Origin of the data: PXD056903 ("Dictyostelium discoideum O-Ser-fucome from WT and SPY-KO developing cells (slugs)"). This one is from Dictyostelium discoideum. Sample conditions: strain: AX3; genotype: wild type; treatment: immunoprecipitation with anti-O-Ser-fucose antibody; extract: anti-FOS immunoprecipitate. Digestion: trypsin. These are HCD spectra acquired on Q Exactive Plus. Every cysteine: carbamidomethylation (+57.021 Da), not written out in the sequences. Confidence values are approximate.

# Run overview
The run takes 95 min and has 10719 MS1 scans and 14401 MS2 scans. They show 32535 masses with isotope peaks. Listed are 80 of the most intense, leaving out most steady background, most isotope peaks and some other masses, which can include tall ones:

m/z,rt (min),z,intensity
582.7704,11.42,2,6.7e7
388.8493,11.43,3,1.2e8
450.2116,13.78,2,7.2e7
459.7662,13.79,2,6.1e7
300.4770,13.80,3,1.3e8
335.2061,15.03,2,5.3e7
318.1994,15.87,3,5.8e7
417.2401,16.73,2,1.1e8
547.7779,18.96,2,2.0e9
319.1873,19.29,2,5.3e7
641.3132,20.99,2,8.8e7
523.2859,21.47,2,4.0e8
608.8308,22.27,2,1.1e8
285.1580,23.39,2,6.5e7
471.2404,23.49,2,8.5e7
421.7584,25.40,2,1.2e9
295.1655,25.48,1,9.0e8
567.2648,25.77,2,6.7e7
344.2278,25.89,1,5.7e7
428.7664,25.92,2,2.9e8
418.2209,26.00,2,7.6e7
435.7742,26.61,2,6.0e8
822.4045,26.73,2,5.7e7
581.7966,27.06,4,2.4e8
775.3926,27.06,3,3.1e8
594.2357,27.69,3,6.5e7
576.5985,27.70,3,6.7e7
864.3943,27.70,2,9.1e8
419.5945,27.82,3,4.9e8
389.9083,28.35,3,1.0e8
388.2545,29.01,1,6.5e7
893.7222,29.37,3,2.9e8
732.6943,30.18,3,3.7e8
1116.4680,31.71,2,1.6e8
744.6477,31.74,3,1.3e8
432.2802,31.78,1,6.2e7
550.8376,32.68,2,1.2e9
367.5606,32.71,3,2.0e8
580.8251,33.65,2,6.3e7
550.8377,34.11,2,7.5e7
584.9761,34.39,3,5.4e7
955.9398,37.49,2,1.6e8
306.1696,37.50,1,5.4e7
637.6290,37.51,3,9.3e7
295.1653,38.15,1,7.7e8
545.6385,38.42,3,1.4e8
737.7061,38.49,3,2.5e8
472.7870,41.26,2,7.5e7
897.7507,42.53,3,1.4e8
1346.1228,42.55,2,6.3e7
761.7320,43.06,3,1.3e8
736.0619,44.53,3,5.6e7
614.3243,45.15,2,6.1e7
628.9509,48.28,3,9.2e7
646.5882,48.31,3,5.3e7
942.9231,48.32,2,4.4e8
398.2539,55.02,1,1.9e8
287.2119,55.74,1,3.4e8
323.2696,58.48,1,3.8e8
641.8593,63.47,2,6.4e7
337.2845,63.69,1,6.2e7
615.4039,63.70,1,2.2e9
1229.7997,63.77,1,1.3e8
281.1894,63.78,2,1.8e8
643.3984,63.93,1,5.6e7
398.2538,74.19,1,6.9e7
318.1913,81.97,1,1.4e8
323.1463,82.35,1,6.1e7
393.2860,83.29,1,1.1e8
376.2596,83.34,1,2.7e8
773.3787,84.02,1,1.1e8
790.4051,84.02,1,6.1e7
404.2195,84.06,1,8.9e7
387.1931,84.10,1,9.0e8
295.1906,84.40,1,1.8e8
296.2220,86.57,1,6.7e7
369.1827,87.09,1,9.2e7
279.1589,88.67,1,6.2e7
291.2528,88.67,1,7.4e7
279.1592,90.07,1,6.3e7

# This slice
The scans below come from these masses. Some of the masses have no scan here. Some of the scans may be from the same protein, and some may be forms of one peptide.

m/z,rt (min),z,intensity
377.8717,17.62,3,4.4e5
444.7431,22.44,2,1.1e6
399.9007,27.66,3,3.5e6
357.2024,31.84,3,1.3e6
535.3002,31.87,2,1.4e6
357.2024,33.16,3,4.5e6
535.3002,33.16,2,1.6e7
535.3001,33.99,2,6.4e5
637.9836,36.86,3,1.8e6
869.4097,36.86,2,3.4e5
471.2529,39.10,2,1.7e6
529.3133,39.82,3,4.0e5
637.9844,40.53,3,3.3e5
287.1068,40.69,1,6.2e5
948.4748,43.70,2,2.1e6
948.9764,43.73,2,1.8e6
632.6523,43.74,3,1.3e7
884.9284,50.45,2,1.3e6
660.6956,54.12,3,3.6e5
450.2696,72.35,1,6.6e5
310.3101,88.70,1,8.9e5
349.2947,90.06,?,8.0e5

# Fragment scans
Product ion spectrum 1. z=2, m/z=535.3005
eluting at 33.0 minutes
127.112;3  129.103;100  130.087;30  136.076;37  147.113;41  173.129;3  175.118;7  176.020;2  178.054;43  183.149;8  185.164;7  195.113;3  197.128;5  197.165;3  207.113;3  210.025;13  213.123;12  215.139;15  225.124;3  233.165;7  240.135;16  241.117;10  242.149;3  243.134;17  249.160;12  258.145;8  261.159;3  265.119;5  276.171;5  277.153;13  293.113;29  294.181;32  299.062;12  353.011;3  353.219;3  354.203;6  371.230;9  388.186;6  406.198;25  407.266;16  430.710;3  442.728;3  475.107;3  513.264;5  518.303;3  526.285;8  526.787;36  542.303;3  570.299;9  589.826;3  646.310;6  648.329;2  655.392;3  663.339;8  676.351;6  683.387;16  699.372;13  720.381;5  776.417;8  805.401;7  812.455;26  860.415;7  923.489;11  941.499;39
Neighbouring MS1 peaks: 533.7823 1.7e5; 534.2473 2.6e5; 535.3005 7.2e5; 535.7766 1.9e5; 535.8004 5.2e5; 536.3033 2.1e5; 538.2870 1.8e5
Assigned peaks: 129.103 -> y1-H2O, 130.087 -> y1-NH3, 136.076 -> imm. Y, 147.113 -> y1, 215.139 -> internal EL-CO, 225.124 -> internal EL-H2O, 233.165 -> internal LF-CO, 240.135 -> b2-H2O, 241.117 -> b2-NH3, 243.134 -> internal EL, 258.145 -> b2, 261.159 -> internal LF, 265.119 -> internal YE-CO, 276.171 -> y2-H2O, 277.153 -> y2-NH3, 293.113 -> internal YE, 294.181 -> y2, 353.219 -> b3-H2O, 354.203 -> b3-NH3, 371.230 -> b3, 388.186 -> internal ELY-H2O, 406.198 -> internal ELY, 407.266 -> y3, 518.303 -> y4-H2O, 526.787 -> p-NH3²⁺, 646.310 -> b5-NH3, 663.339 -> b5, 699.372 -> y5, 776.417 -> b6, 812.455 -> y6, 923.489 -> b7, 941.499 -> y7
Possible identities:
#1 KELYELFK: 99%

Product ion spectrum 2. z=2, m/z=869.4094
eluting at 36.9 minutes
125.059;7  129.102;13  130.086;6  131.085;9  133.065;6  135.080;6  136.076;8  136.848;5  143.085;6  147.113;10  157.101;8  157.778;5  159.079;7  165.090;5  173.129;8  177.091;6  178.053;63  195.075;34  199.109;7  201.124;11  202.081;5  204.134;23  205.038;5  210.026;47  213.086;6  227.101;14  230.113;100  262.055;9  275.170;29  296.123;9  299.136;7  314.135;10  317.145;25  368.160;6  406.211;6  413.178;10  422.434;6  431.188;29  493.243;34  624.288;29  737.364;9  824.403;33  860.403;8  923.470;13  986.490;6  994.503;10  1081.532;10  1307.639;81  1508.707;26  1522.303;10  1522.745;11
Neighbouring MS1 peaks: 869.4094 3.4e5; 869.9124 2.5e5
Assigned peaks: 129.102 -> y1-H2O, 130.086 -> y1-NH3, 147.113 -> y1, 173.129 -> internal SI-CO, 199.109 -> internal PE-CO, 201.124 -> internal SI, 202.081 -> internal SN, 204.134 -> y2, 213.086 -> b2-NH3, 227.101 -> internal PE, 230.113 -> b2, 275.170 -> y3, 296.123 -> internal PES-H2O, 299.136 -> b3-H2O, 314.135 -> internal PES, 317.145 -> b3, 406.211 -> y4, 413.178 -> b4-H2O, 431.188 -> b4, 493.243 -> y5, 624.288 -> y6, 737.364 -> y7, 824.403 -> y8, 860.403 -> p-H2O²⁺, 923.470 -> y9, 994.503 -> y10, 1081.532 -> y11, 1307.639 -> y13, 1508.707 -> y15
Possible identities:
#1 TQSNPESAVSIMSMAGK: 99%

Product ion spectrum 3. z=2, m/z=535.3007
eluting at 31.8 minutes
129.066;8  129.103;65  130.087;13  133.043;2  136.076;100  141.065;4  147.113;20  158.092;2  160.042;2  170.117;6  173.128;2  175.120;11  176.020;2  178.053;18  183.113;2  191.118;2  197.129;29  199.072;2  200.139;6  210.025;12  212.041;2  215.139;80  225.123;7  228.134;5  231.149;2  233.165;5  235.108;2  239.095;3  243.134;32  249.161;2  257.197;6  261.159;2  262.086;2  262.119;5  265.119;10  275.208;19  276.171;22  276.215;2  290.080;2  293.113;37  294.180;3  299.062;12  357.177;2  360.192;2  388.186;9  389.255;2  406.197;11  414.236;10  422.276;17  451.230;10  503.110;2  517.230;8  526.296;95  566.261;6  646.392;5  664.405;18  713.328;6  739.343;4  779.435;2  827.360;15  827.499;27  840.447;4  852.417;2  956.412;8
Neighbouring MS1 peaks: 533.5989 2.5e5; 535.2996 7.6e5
Assigned peaks: 129.103 -> y1-H2O, 130.087 -> y1-NH3, 136.076 -> imm. Y, 147.113 -> y1, 215.139 -> a2, 225.123 -> b2-H2O, 233.165 -> internal LF-CO, 243.134 -> b2, 257.197 -> y2-H2O, 261.159 -> internal LF, 265.119 -> internal YE-CO, 275.208 -> y2, 276.171 -> internal FK, 293.113 -> internal YE, 388.186 -> b3-H2O, 389.255 -> internal LFK, 406.197 -> b3, 414.236 -> y6²⁺, 422.276 -> y3, 517.230 -> b4-H2O, 526.296 -> p-H2O²⁺, 646.392 -> y5-H2O, 664.405 -> y5
Possible identities:
#1 ELYELFKK: 95%

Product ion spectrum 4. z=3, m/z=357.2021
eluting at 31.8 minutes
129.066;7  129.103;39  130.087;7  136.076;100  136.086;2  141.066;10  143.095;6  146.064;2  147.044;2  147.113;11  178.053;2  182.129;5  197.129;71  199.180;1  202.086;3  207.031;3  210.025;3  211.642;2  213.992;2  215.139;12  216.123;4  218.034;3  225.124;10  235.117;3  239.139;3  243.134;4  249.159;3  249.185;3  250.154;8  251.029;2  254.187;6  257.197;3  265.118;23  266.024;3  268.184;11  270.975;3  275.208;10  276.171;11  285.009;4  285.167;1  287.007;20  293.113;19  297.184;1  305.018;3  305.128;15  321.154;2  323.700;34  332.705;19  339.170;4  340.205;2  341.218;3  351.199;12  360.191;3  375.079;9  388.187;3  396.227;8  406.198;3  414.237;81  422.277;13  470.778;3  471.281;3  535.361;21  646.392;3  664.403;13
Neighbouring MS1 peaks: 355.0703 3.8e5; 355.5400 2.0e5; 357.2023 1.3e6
Same neutral mass as scan 3, at another charge and at about the same time. Shared peaks include scan 3's b2, b3, y1, y2, y3, y5 and y6²⁺.
Assigned peaks: 129.103 -> y1-H2O, 130.087 -> y1-NH3, 136.076 -> imm. Y, 147.113 -> y1, 211.642 -> y3²⁺, 215.139 -> a2, 225.124 -> b2-H2O, 243.134 -> b2, 257.197 -> y2-H2O, 265.118 -> internal YE-CO, 268.184 -> y4²⁺, 275.208 -> y2, 276.171 -> internal FK, 293.113 -> internal YE, 323.700 -> y5-H2O²⁺, 332.705 -> y5²⁺, 351.199 -> p-H2O³⁺, 388.187 -> b3-H2O, 406.198 -> b3, 414.237 -> y6²⁺, 422.277 -> y3, 470.778 -> y7²⁺, 471.281 -> y7²⁺ M+1, 535.361 -> y4, 646.392 -> y5-H2O, 664.403 -> y5
Possible identities:
#1 ELYELFKK: 99%

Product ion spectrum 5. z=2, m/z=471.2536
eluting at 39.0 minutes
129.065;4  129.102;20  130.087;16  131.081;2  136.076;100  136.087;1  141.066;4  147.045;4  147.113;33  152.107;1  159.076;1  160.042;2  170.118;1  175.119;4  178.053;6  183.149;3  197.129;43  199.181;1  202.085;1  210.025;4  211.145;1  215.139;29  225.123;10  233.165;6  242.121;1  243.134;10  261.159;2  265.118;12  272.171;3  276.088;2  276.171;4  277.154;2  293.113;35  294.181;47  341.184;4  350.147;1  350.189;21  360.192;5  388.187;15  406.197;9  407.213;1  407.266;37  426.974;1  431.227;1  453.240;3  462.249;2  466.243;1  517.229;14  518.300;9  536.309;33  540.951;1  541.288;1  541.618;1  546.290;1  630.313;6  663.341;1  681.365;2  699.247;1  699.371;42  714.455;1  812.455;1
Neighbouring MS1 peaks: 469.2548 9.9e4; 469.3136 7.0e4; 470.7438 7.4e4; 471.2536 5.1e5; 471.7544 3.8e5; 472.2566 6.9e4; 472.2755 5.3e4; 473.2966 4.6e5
Relative to scan 4, this peptide measures about 128.09 Da lighter. Recurring here: scan 4's b2, b3 and y1. Shifted by that mass, divided by the ion's charge: that scan's y3 to 294.181 (y2 here), y4 to 407.266 (y3 here), y5 to 536.309 (y4 here), y6²⁺ to 350.189 (y5²⁺ here).
Assigned peaks: 129.102 -> y1-H2O, 130.087 -> y1-NH3, 136.076 -> imm. Y, 147.113 -> y1, 215.139 -> a2, 225.123 -> b2-H2O, 233.165 -> internal LF-CO, 243.134 -> b2, 261.159 -> internal LF, 265.118 -> internal YE-CO, 276.171 -> y2-H2O, 277.154 -> y2-NH3, 293.113 -> internal YE, 294.181 -> y2, 341.184 -> y5-H2O²⁺, 350.189 -> y5²⁺, 388.187 -> b3-H2O, 406.197 -> b3, 407.266 -> y3, 462.249 -> p-H2O²⁺, 517.229 -> b4-H2O, 518.300 -> y4-H2O, 536.309 -> y4, 630.313 -> b5-H2O, 681.365 -> y5-H2O, 699.371 -> y5, 812.455 -> y6
Possible identities:
#1 ELYELFK: 99%

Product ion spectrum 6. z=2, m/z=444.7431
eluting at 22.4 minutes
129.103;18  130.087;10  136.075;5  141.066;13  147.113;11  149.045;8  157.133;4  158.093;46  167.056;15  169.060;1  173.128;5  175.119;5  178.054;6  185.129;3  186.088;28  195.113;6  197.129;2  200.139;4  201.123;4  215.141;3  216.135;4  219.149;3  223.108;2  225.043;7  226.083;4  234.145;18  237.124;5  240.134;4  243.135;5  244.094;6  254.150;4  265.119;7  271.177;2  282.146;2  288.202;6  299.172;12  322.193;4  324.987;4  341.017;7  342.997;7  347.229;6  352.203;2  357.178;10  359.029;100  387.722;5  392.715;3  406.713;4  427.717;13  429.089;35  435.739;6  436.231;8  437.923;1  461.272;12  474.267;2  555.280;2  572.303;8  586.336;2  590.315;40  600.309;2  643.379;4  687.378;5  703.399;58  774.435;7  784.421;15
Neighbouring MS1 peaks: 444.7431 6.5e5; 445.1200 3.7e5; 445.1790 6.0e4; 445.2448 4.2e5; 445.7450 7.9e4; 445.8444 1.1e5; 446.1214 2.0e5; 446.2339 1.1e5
Assigned peaks: 129.103 -> y1-H2O, 130.087 -> y1-NH3, 147.113 -> y1, 157.133 -> internal AL-CO, 158.093 -> a2, 169.060 -> b2-NH3, 173.128 -> internal LS-CO, 185.129 -> internal AL, 186.088 -> b2, 201.123 -> internal LS, 215.141 -> internal LE-CO, 216.135 -> y2-H2O, 226.083 -> internal EN-H2O, 234.145 -> y2, 243.135 -> internal LE, 244.094 -> internal EN, 271.177 -> a3, 282.146 -> b3-NH3, 299.172 -> b3, 347.229 -> y3, 352.203 -> y6²⁺, 357.178 -> internal LEN, 387.722 -> y7²⁺, 435.739 -> p-H2O²⁺, 436.231 -> p-NH3²⁺, 461.272 -> y4, 572.303 -> y5-H2O, 590.315 -> y5, 703.399 -> y6, 774.435 -> y7
Possible identities:
#1 NALENLSK: 99%

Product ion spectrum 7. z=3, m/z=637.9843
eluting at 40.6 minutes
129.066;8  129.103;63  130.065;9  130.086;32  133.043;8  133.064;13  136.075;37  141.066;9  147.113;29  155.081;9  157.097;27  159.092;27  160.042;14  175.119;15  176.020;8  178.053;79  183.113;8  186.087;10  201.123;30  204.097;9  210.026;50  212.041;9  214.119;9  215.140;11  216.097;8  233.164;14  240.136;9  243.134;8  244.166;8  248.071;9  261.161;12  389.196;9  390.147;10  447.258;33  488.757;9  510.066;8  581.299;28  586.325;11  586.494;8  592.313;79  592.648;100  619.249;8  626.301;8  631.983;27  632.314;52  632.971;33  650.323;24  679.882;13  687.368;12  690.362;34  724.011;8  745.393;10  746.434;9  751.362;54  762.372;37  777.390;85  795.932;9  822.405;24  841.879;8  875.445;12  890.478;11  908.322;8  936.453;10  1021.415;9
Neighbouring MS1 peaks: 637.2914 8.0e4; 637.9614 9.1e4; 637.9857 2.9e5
Assigned peaks: 129.103 -> y1-H2O, 130.086 -> y1-NH3, 147.113 -> y1, 240.136 -> b2-H2O, 488.757 -> b8²⁺, 581.299 -> b10²⁺, 586.325 -> y5-CH4SO, 631.983 -> p-H2O³⁺, 632.314 -> p-NH3³⁺, 650.323 -> y5, 687.368 -> y6-CH4SO, 751.362 -> y6, 762.372 -> b6, 822.405 -> y7, 875.445 -> b7, 936.453 -> y8
Possible identities:
#1 KEFLEDLTNATNEM(ox)IK: 90%

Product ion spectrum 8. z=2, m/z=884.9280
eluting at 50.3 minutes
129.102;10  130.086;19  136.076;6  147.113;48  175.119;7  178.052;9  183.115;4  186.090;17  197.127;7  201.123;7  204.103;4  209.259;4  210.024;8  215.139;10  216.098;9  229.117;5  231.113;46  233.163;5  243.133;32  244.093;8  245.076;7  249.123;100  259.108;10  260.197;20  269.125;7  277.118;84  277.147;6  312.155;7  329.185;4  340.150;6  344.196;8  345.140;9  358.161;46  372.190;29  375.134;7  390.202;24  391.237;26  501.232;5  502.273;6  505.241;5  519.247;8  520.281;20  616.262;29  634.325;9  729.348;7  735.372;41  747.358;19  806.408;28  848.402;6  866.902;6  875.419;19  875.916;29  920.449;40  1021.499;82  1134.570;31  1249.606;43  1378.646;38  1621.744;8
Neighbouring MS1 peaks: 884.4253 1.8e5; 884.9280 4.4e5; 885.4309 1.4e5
Assigned peaks: 129.102 -> y1-H2O, 130.086 -> y1-NH3, 147.113 -> y1, 197.127 -> internal LT-H2O, 201.123 -> internal DL-CO, 215.139 -> internal LT, 216.098 -> internal TN, 229.117 -> internal DL, 243.133 -> internal LE, 244.093 -> internal NE, 245.076 -> internal ED, 249.123 -> a2, 259.108 -> b2-H2O, 260.197 -> y2, 277.118 -> b2, 340.150 -> internal LED-H2O, 345.140 -> internal TNE, 358.161 -> internal LED, 372.190 -> b3-H2O, 375.134 -> internal NEM, 390.202 -> b3, 391.237 -> y3, 501.232 -> b4-H2O, 502.273 -> y4-H2O, 519.247 -> b4, 520.281 -> y4, 616.262 -> b5-H2O, 634.325 -> y5, 729.348 -> b6-H2O, 735.372 -> y6, 747.358 -> b6, 806.408 -> y7, 848.402 -> b7, 875.419 -> p-H2O²⁺, 875.916 -> p-NH3²⁺, 920.449 -> y8, 1021.499 -> y9, 1249.606 -> y11, 1378.646 -> y12, 1621.744 -> b14
Possible identities:
#1 EFLEDLTNATNEMIK with an M+1 precursor: 99%

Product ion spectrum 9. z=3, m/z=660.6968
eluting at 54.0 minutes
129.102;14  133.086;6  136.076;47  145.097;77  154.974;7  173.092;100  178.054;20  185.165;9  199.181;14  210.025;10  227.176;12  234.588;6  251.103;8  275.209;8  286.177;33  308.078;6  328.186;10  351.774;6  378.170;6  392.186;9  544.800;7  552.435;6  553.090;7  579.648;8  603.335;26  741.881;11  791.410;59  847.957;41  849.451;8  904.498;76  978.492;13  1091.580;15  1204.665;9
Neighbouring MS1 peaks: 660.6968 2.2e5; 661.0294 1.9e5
Assigned peaks: 129.102 -> y1-H2O, 136.076 -> imm. Y, 145.097 -> a2, 173.092 -> b2, 199.181 -> internal LL-CO, 227.176 -> internal LL, 275.209 -> y2, 286.177 -> b3, 328.186 -> internal LVD, 378.170 -> internal VDY, 392.186 -> internal DYI, 603.335 -> y15³⁺, 741.881 -> y12²⁺, 791.410 -> y13²⁺, 847.957 -> y14²⁺, 849.451 -> y7, 904.498 -> y15²⁺, 978.492 -> y8, 1091.580 -> y9, 1204.665 -> y10
Possible identities:
#1 TALLVDYIIEAETCLKK: 99%

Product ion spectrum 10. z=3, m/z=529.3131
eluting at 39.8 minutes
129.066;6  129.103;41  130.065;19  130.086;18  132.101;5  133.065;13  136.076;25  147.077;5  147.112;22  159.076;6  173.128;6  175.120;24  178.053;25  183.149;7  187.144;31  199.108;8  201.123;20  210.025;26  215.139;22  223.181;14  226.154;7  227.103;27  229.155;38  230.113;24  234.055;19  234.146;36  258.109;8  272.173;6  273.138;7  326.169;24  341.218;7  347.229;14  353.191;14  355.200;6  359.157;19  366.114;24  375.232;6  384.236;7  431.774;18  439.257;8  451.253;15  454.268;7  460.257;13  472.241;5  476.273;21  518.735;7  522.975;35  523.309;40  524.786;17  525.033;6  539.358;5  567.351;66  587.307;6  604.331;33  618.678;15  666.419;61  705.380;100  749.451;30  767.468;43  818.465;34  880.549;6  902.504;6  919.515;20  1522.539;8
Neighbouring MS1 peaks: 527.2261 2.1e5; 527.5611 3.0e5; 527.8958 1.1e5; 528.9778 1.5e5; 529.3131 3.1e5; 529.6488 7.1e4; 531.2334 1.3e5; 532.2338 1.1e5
Assigned peaks: 129.103 -> y1-H2O, 130.086 -> y1-NH3, 147.112 -> y1, 173.128 -> internal VT-CO, 187.144 -> internal TL-CO, 199.108 -> internal PE-CO, 201.123 -> internal VT, 215.139 -> internal TL, 226.154 -> b2, 227.103 -> internal PE, 230.113 -> internal TQ, 234.146 -> y2, 258.109 -> internal QE, 326.169 -> internal PEV, 347.229 -> y3, 353.191 -> y6²⁺, 355.200 -> b3, 359.157 -> internal TQE, 375.232 -> b7-H2O²⁺, 384.236 -> b7²⁺, 431.774 -> b8-H2O²⁺, 439.257 -> internal PEVL, 451.253 -> y8-H2O²⁺, 454.268 -> b4, 460.257 -> y8²⁺, 472.241 -> internal LTQE, 476.273 -> y4, 522.975 -> p-H2O³⁺, 523.309 -> p-NH3³⁺, 539.358 -> a5, 567.351 -> b5, 587.307 -> y5-NH3, 604.331 -> y5, 666.419 -> b6, 705.380 -> y6, 749.451 -> b7-H2O, 767.468 -> b7, 818.465 -> y7, 880.549 -> b8, 919.515 -> y8
Possible identities:
#1 KPEVLVTLTQELSK with an M+1 precursor: 99%

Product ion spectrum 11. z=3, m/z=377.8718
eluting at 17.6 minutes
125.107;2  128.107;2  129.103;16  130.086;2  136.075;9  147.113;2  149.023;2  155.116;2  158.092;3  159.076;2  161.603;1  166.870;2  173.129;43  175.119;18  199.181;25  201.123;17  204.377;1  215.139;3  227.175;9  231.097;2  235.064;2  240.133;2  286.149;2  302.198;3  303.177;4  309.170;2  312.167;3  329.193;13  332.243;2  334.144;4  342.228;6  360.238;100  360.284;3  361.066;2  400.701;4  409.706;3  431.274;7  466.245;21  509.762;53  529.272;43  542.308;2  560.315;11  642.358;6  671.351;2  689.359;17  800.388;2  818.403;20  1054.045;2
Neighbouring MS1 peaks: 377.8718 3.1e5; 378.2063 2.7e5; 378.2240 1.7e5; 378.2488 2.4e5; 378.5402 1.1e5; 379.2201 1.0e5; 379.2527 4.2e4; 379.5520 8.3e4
Assigned peaks: 158.092 -> y1-NH3, 173.129 -> a2, 175.119 -> y1, 201.123 -> b2, 286.149 -> y2-NH3, 303.177 -> y2, 400.701 -> y6-H2O²⁺, 409.706 -> y6²⁺, 431.274 -> y3, 466.245 -> y7²⁺, 509.762 -> y8²⁺, 542.308 -> y4-H2O, 560.315 -> y4, 671.351 -> y5-H2O, 689.359 -> y5, 800.388 -> y6-H2O, 818.403 -> y6
Possible identities:
#1 LSLEEEKQR: 99%

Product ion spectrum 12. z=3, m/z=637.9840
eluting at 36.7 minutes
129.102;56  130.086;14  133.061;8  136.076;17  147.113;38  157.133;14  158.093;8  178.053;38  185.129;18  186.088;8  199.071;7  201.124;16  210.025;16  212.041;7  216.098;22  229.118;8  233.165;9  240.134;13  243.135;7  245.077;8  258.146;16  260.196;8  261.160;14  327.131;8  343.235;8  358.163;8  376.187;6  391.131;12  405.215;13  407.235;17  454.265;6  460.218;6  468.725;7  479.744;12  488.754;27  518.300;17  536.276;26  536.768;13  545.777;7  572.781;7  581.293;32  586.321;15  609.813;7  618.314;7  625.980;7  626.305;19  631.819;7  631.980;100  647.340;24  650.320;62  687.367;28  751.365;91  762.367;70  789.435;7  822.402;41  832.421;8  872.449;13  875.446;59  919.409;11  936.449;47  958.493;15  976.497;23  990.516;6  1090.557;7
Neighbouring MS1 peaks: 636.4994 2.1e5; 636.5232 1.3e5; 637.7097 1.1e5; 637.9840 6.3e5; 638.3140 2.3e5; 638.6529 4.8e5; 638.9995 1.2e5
The same precursor as scan 7, but 4 min earlier. Shared peaks include that scan's b7, b8²⁺, b10²⁺, y1, y5, y6, y7 and y8.
Assigned peaks: 129.102 -> y1-H2O, 130.086 -> y1-NH3, 147.113 -> y1, 158.093 -> internal NA-CO, 186.088 -> internal NA, 201.124 -> internal DL-CO, 216.098 -> internal TN, 229.118 -> internal DL, 233.165 -> internal FL-CO, 240.134 -> b2-H2O, 243.135 -> internal LE, 245.077 -> internal ED, 258.146 -> b2, 260.196 -> y2, 261.160 -> internal FL, 343.235 -> y3-CH4SO, 358.163 -> internal LED, 376.187 -> y6²⁺, 391.131 -> internal NEM(ox), 405.215 -> b3, 407.235 -> y3, 460.218 -> y8-NH3²⁺, 468.725 -> y8²⁺, 479.744 -> b8-H2O²⁺, 488.754 -> b8²⁺, 518.300 -> b4, 536.276 -> y4, 536.768 -> b9-H2O²⁺, 545.777 -> b9²⁺, 572.781 -> b10-NH3²⁺, 581.293 -> b10²⁺, 586.321 -> y5-CH4SO, 631.819 -> b11²⁺, 631.980 -> p-H2O³⁺, 647.340 -> b5, 650.320 -> y5, 687.367 -> y6-CH4SO, 751.365 -> y6, 762.367 -> b6, 822.402 -> y7, 872.449 -> y8-CH4SO, 875.446 -> b7, 919.409 -> y8-NH3, 936.449 -> y8, 958.493 -> b8-H2O, 976.497 -> b8, 1090.557 -> b9
Possible identities:
#1 KEFLEDLTNATNEM(ox)IK: 99%

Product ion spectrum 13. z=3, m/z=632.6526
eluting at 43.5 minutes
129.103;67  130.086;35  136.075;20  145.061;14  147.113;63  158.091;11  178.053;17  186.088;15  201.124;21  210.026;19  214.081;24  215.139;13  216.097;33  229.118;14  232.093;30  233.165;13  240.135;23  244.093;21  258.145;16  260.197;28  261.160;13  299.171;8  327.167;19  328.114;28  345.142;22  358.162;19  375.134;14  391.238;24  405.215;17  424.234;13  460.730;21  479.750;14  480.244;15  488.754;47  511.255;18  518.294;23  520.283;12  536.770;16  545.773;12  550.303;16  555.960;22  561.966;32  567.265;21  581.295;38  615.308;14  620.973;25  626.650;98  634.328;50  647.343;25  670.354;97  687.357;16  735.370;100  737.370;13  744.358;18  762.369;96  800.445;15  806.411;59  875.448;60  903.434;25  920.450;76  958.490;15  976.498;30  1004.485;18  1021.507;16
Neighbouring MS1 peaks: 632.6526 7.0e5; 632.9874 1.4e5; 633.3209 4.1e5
Relative to scan 12, this peptide measures about 15.99 Da lighter. Shared peaks include that scan's b6, b7, b8, b8²⁺, b9²⁺, b10²⁺, y1 and y2. Moved by the same mass: that scan's y3 to 391.238, y4 to 520.283, y5 to 634.328, y6 to 735.370, y7 to 806.411.
Assigned peaks: 129.103 -> y1-H2O, 130.086 -> y1-NH3, 147.113 -> y1, 158.091 -> internal NA-CO, 186.088 -> internal NA, 201.124 -> internal DL-CO, 215.139 -> internal LT, 216.097 -> internal TN, 229.118 -> internal DL, 233.165 -> internal FL-CO, 240.135 -> b2-H2O, 244.093 -> internal NE, 258.145 -> b2, 260.197 -> y2, 261.160 -> internal FL, 345.142 -> internal TNE, 358.162 -> internal LED, 375.134 -> internal NEM, 391.238 -> y3, 405.215 -> b3, 460.730 -> y8²⁺, 479.750 -> b8-H2O²⁺, 480.244 -> b8-NH3²⁺, 488.754 -> b8²⁺, 511.255 -> y9²⁺, 518.294 -> b4, 520.283 -> y4, 536.770 -> b9-H2O²⁺, 545.773 -> b9²⁺, 581.295 -> b10²⁺, 626.650 -> p-H2O³⁺, 634.328 -> y5, 647.343 -> b5, 735.370 -> y6, 737.370 -> y13-H2O²⁺, 744.358 -> b6-H2O, 762.369 -> b6, 806.411 -> y7, 875.448 -> b7, 903.434 -> y8-NH3, 920.450 -> y8, 958.490 -> b8-H2O, 976.498 -> b8, 1004.485 -> y9-NH3, 1021.507 -> y9
Possible identities:
#1 KEFLEDLTNATNEMIK: 99%

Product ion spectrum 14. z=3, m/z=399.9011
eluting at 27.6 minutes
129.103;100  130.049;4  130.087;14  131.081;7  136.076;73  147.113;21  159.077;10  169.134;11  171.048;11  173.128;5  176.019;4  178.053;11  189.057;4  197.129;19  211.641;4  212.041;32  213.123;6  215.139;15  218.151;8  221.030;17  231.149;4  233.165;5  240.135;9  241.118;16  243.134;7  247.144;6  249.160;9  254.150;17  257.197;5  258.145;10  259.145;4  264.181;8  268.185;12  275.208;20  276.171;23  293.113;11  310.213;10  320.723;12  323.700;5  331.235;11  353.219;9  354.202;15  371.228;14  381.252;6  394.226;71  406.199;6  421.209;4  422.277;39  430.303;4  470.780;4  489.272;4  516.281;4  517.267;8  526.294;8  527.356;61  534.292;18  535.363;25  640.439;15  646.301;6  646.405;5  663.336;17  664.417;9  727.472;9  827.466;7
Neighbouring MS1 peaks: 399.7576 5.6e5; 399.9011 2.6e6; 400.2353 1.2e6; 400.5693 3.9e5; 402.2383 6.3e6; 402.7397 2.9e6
Compared with scan 3, the neutral mass is about 128.09 Da heavier. The peaks in common include scan 3's y1, y2 and y3. Shifted by that mass: that scan's b2 to 371.228 (b3 here), b3 to 534.292 (b4 here).
Assigned peaks: 129.103 -> y1-H2O, 130.087 -> y1-NH3, 136.076 -> imm. Y, 147.113 -> y1, 211.641 -> y3²⁺, 215.139 -> internal EL-CO, 240.135 -> b2-H2O, 241.118 -> b2-NH3, 243.134 -> internal EL, 257.197 -> y2-H2O, 258.145 -> b2, 268.185 -> y4²⁺, 275.208 -> y2, 276.171 -> internal FK, 293.113 -> internal YE, 323.700 -> y5-H2O²⁺, 353.219 -> b3-H2O, 354.202 -> b3-NH3, 371.228 -> b3, 394.226 -> p-NH3³⁺, 406.199 -> internal ELY, 422.277 -> y3, 470.780 -> y7²⁺, 516.281 -> b4-H2O, 517.267 -> b4-NH3, 526.294 -> b8²⁺, 534.292 -> b4, 535.363 -> y4, 663.336 -> b5, 827.466 -> y6
Possible identities:
#1 KELYELFKK: 99%

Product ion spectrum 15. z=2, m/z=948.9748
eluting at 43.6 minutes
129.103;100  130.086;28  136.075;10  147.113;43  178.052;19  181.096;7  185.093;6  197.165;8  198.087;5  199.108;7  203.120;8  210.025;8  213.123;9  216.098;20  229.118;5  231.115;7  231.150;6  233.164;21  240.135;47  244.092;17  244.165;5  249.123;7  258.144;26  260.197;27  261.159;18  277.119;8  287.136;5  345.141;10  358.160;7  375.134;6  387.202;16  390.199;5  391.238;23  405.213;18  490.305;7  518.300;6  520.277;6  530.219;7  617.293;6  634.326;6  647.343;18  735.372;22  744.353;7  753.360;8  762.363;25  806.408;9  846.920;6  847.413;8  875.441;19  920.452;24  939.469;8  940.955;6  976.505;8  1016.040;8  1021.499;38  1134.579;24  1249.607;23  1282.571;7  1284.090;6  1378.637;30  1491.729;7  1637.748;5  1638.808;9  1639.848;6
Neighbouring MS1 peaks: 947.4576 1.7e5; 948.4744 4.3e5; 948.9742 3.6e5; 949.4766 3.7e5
Assigned peaks: 129.103 -> y1-H2O, 130.086 -> y1-NH3, 147.113 -> y1, 198.087 -> internal TN-H2O, 216.098 -> internal TN, 229.118 -> internal DL, 233.164 -> internal FL-CO, 240.135 -> b2-H2O, 244.092 -> internal NE, 249.123 -> internal EF-CO, 258.144 -> b2, 260.197 -> y2, 261.159 -> internal FL, 277.119 -> internal EF, 287.136 -> internal TNA, 345.141 -> internal TNE, 358.160 -> internal LED, 375.134 -> internal NEM, 387.202 -> b3-H2O, 390.199 -> internal EFL, 391.238 -> y3, 405.213 -> b3, 490.305 -> a4, 518.300 -> b4, 520.277 -> y4, 617.293 -> y5-NH3, 634.326 -> y5, 647.343 -> b5, 735.372 -> y6, 744.353 -> b6-H2O, 753.360 -> b13²⁺, 762.363 -> b6, 806.408 -> y7, 875.441 -> b7, 920.452 -> y8, 939.469 -> p-H2O²⁺, 976.505 -> b8, 1021.499 -> y9, 1134.579 -> y10, 1249.607 -> y11, 1378.637 -> y12, 1491.729 -> y13, 1638.808 -> y14
Possible identities:
#1 KEFLEDLTNATNEMIK with an M+1 precursor: 98%

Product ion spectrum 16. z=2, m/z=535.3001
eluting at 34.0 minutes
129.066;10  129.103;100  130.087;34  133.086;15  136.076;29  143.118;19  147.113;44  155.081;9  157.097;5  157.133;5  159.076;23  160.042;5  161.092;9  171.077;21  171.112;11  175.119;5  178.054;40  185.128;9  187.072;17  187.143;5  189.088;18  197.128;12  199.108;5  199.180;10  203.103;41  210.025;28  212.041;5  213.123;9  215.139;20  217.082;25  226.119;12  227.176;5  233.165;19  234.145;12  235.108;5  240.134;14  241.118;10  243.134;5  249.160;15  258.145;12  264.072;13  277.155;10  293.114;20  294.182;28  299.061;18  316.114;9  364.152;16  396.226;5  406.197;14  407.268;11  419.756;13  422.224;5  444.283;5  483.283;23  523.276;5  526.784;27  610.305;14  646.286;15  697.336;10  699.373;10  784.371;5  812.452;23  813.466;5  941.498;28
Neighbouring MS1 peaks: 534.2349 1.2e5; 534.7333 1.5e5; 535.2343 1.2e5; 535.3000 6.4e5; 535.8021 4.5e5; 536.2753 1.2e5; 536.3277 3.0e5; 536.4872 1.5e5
The same precursor as scan 1. Shared peaks include scan 1's b2, y1, y2, y3, y5, y6 and y7.
Assigned peaks: 129.103 -> y1-H2O, 130.087 -> y1-NH3, 136.076 -> imm. Y, 147.113 -> y1, 240.134 -> b2-H2O, 241.118 -> b2-NH3, 258.145 -> b2, 277.155 -> y2-NH3, 294.182 -> y2, 406.197 -> internal ELY, 407.268 -> y3, 526.784 -> p-NH3²⁺, 699.373 -> y5, 812.452 -> y6, 941.498 -> y7
Possible identities:
#1 KELYELFK: 99%

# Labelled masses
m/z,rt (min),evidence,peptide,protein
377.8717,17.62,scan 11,LSLEEEKQR,psmD4
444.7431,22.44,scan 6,NALENLSK,psmD4
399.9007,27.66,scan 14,KELYELFKK,cbpD1
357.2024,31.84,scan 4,ELYELFKK,cbpD1
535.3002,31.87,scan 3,ELYELFKK,cbpD1
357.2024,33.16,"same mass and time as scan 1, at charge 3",KELYELFK,cbpD1
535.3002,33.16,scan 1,KELYELFK,cbpD1
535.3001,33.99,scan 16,KELYELFK,cbpD1
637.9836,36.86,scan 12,KEFLEDLTNATNEM(ox)IK,cbpD1
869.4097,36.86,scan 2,TQSNPESAVSIMSMAGK,psmD4
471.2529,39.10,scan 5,ELYELFK,cbpD1
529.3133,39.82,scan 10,KPEVLVTLTQELSK with an M+1 precursor,psmD4
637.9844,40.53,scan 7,KEFLEDLTNATNEM(ox)IK,cbpD1
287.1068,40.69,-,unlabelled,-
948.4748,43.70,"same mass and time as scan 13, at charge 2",KEFLEDLTNATNEMIK,cbpD1
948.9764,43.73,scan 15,KEFLEDLTNATNEMIK with an M+1 precursor,cbpD1
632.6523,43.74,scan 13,KEFLEDLTNATNEMIK,cbpD1
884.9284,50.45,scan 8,EFLEDLTNATNEMIK with an M+1 precursor,cbpD1
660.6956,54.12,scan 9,TALLVDYIIEAETCLKK,cbpD1
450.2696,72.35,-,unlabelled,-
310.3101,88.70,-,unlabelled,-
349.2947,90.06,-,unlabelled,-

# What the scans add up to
- Scans 1, 3, 4, 5, 7, 8, 9, 12, 13, 14, 15 and 16: 7 peptides of Calcium-binding protein 4a (cbpD1, Q54RF4). These scans cover residues 5-20, 33-41 and 73-89 of its 162 residues.
- Scans 2, 6, 10 and 11: 4 peptides of 26S proteasome non-ATPase regulatory subunit 4 (psmD4, Q553E0). These scans cover residues 41-71, 215-223 and 330-337 of its 349 residues.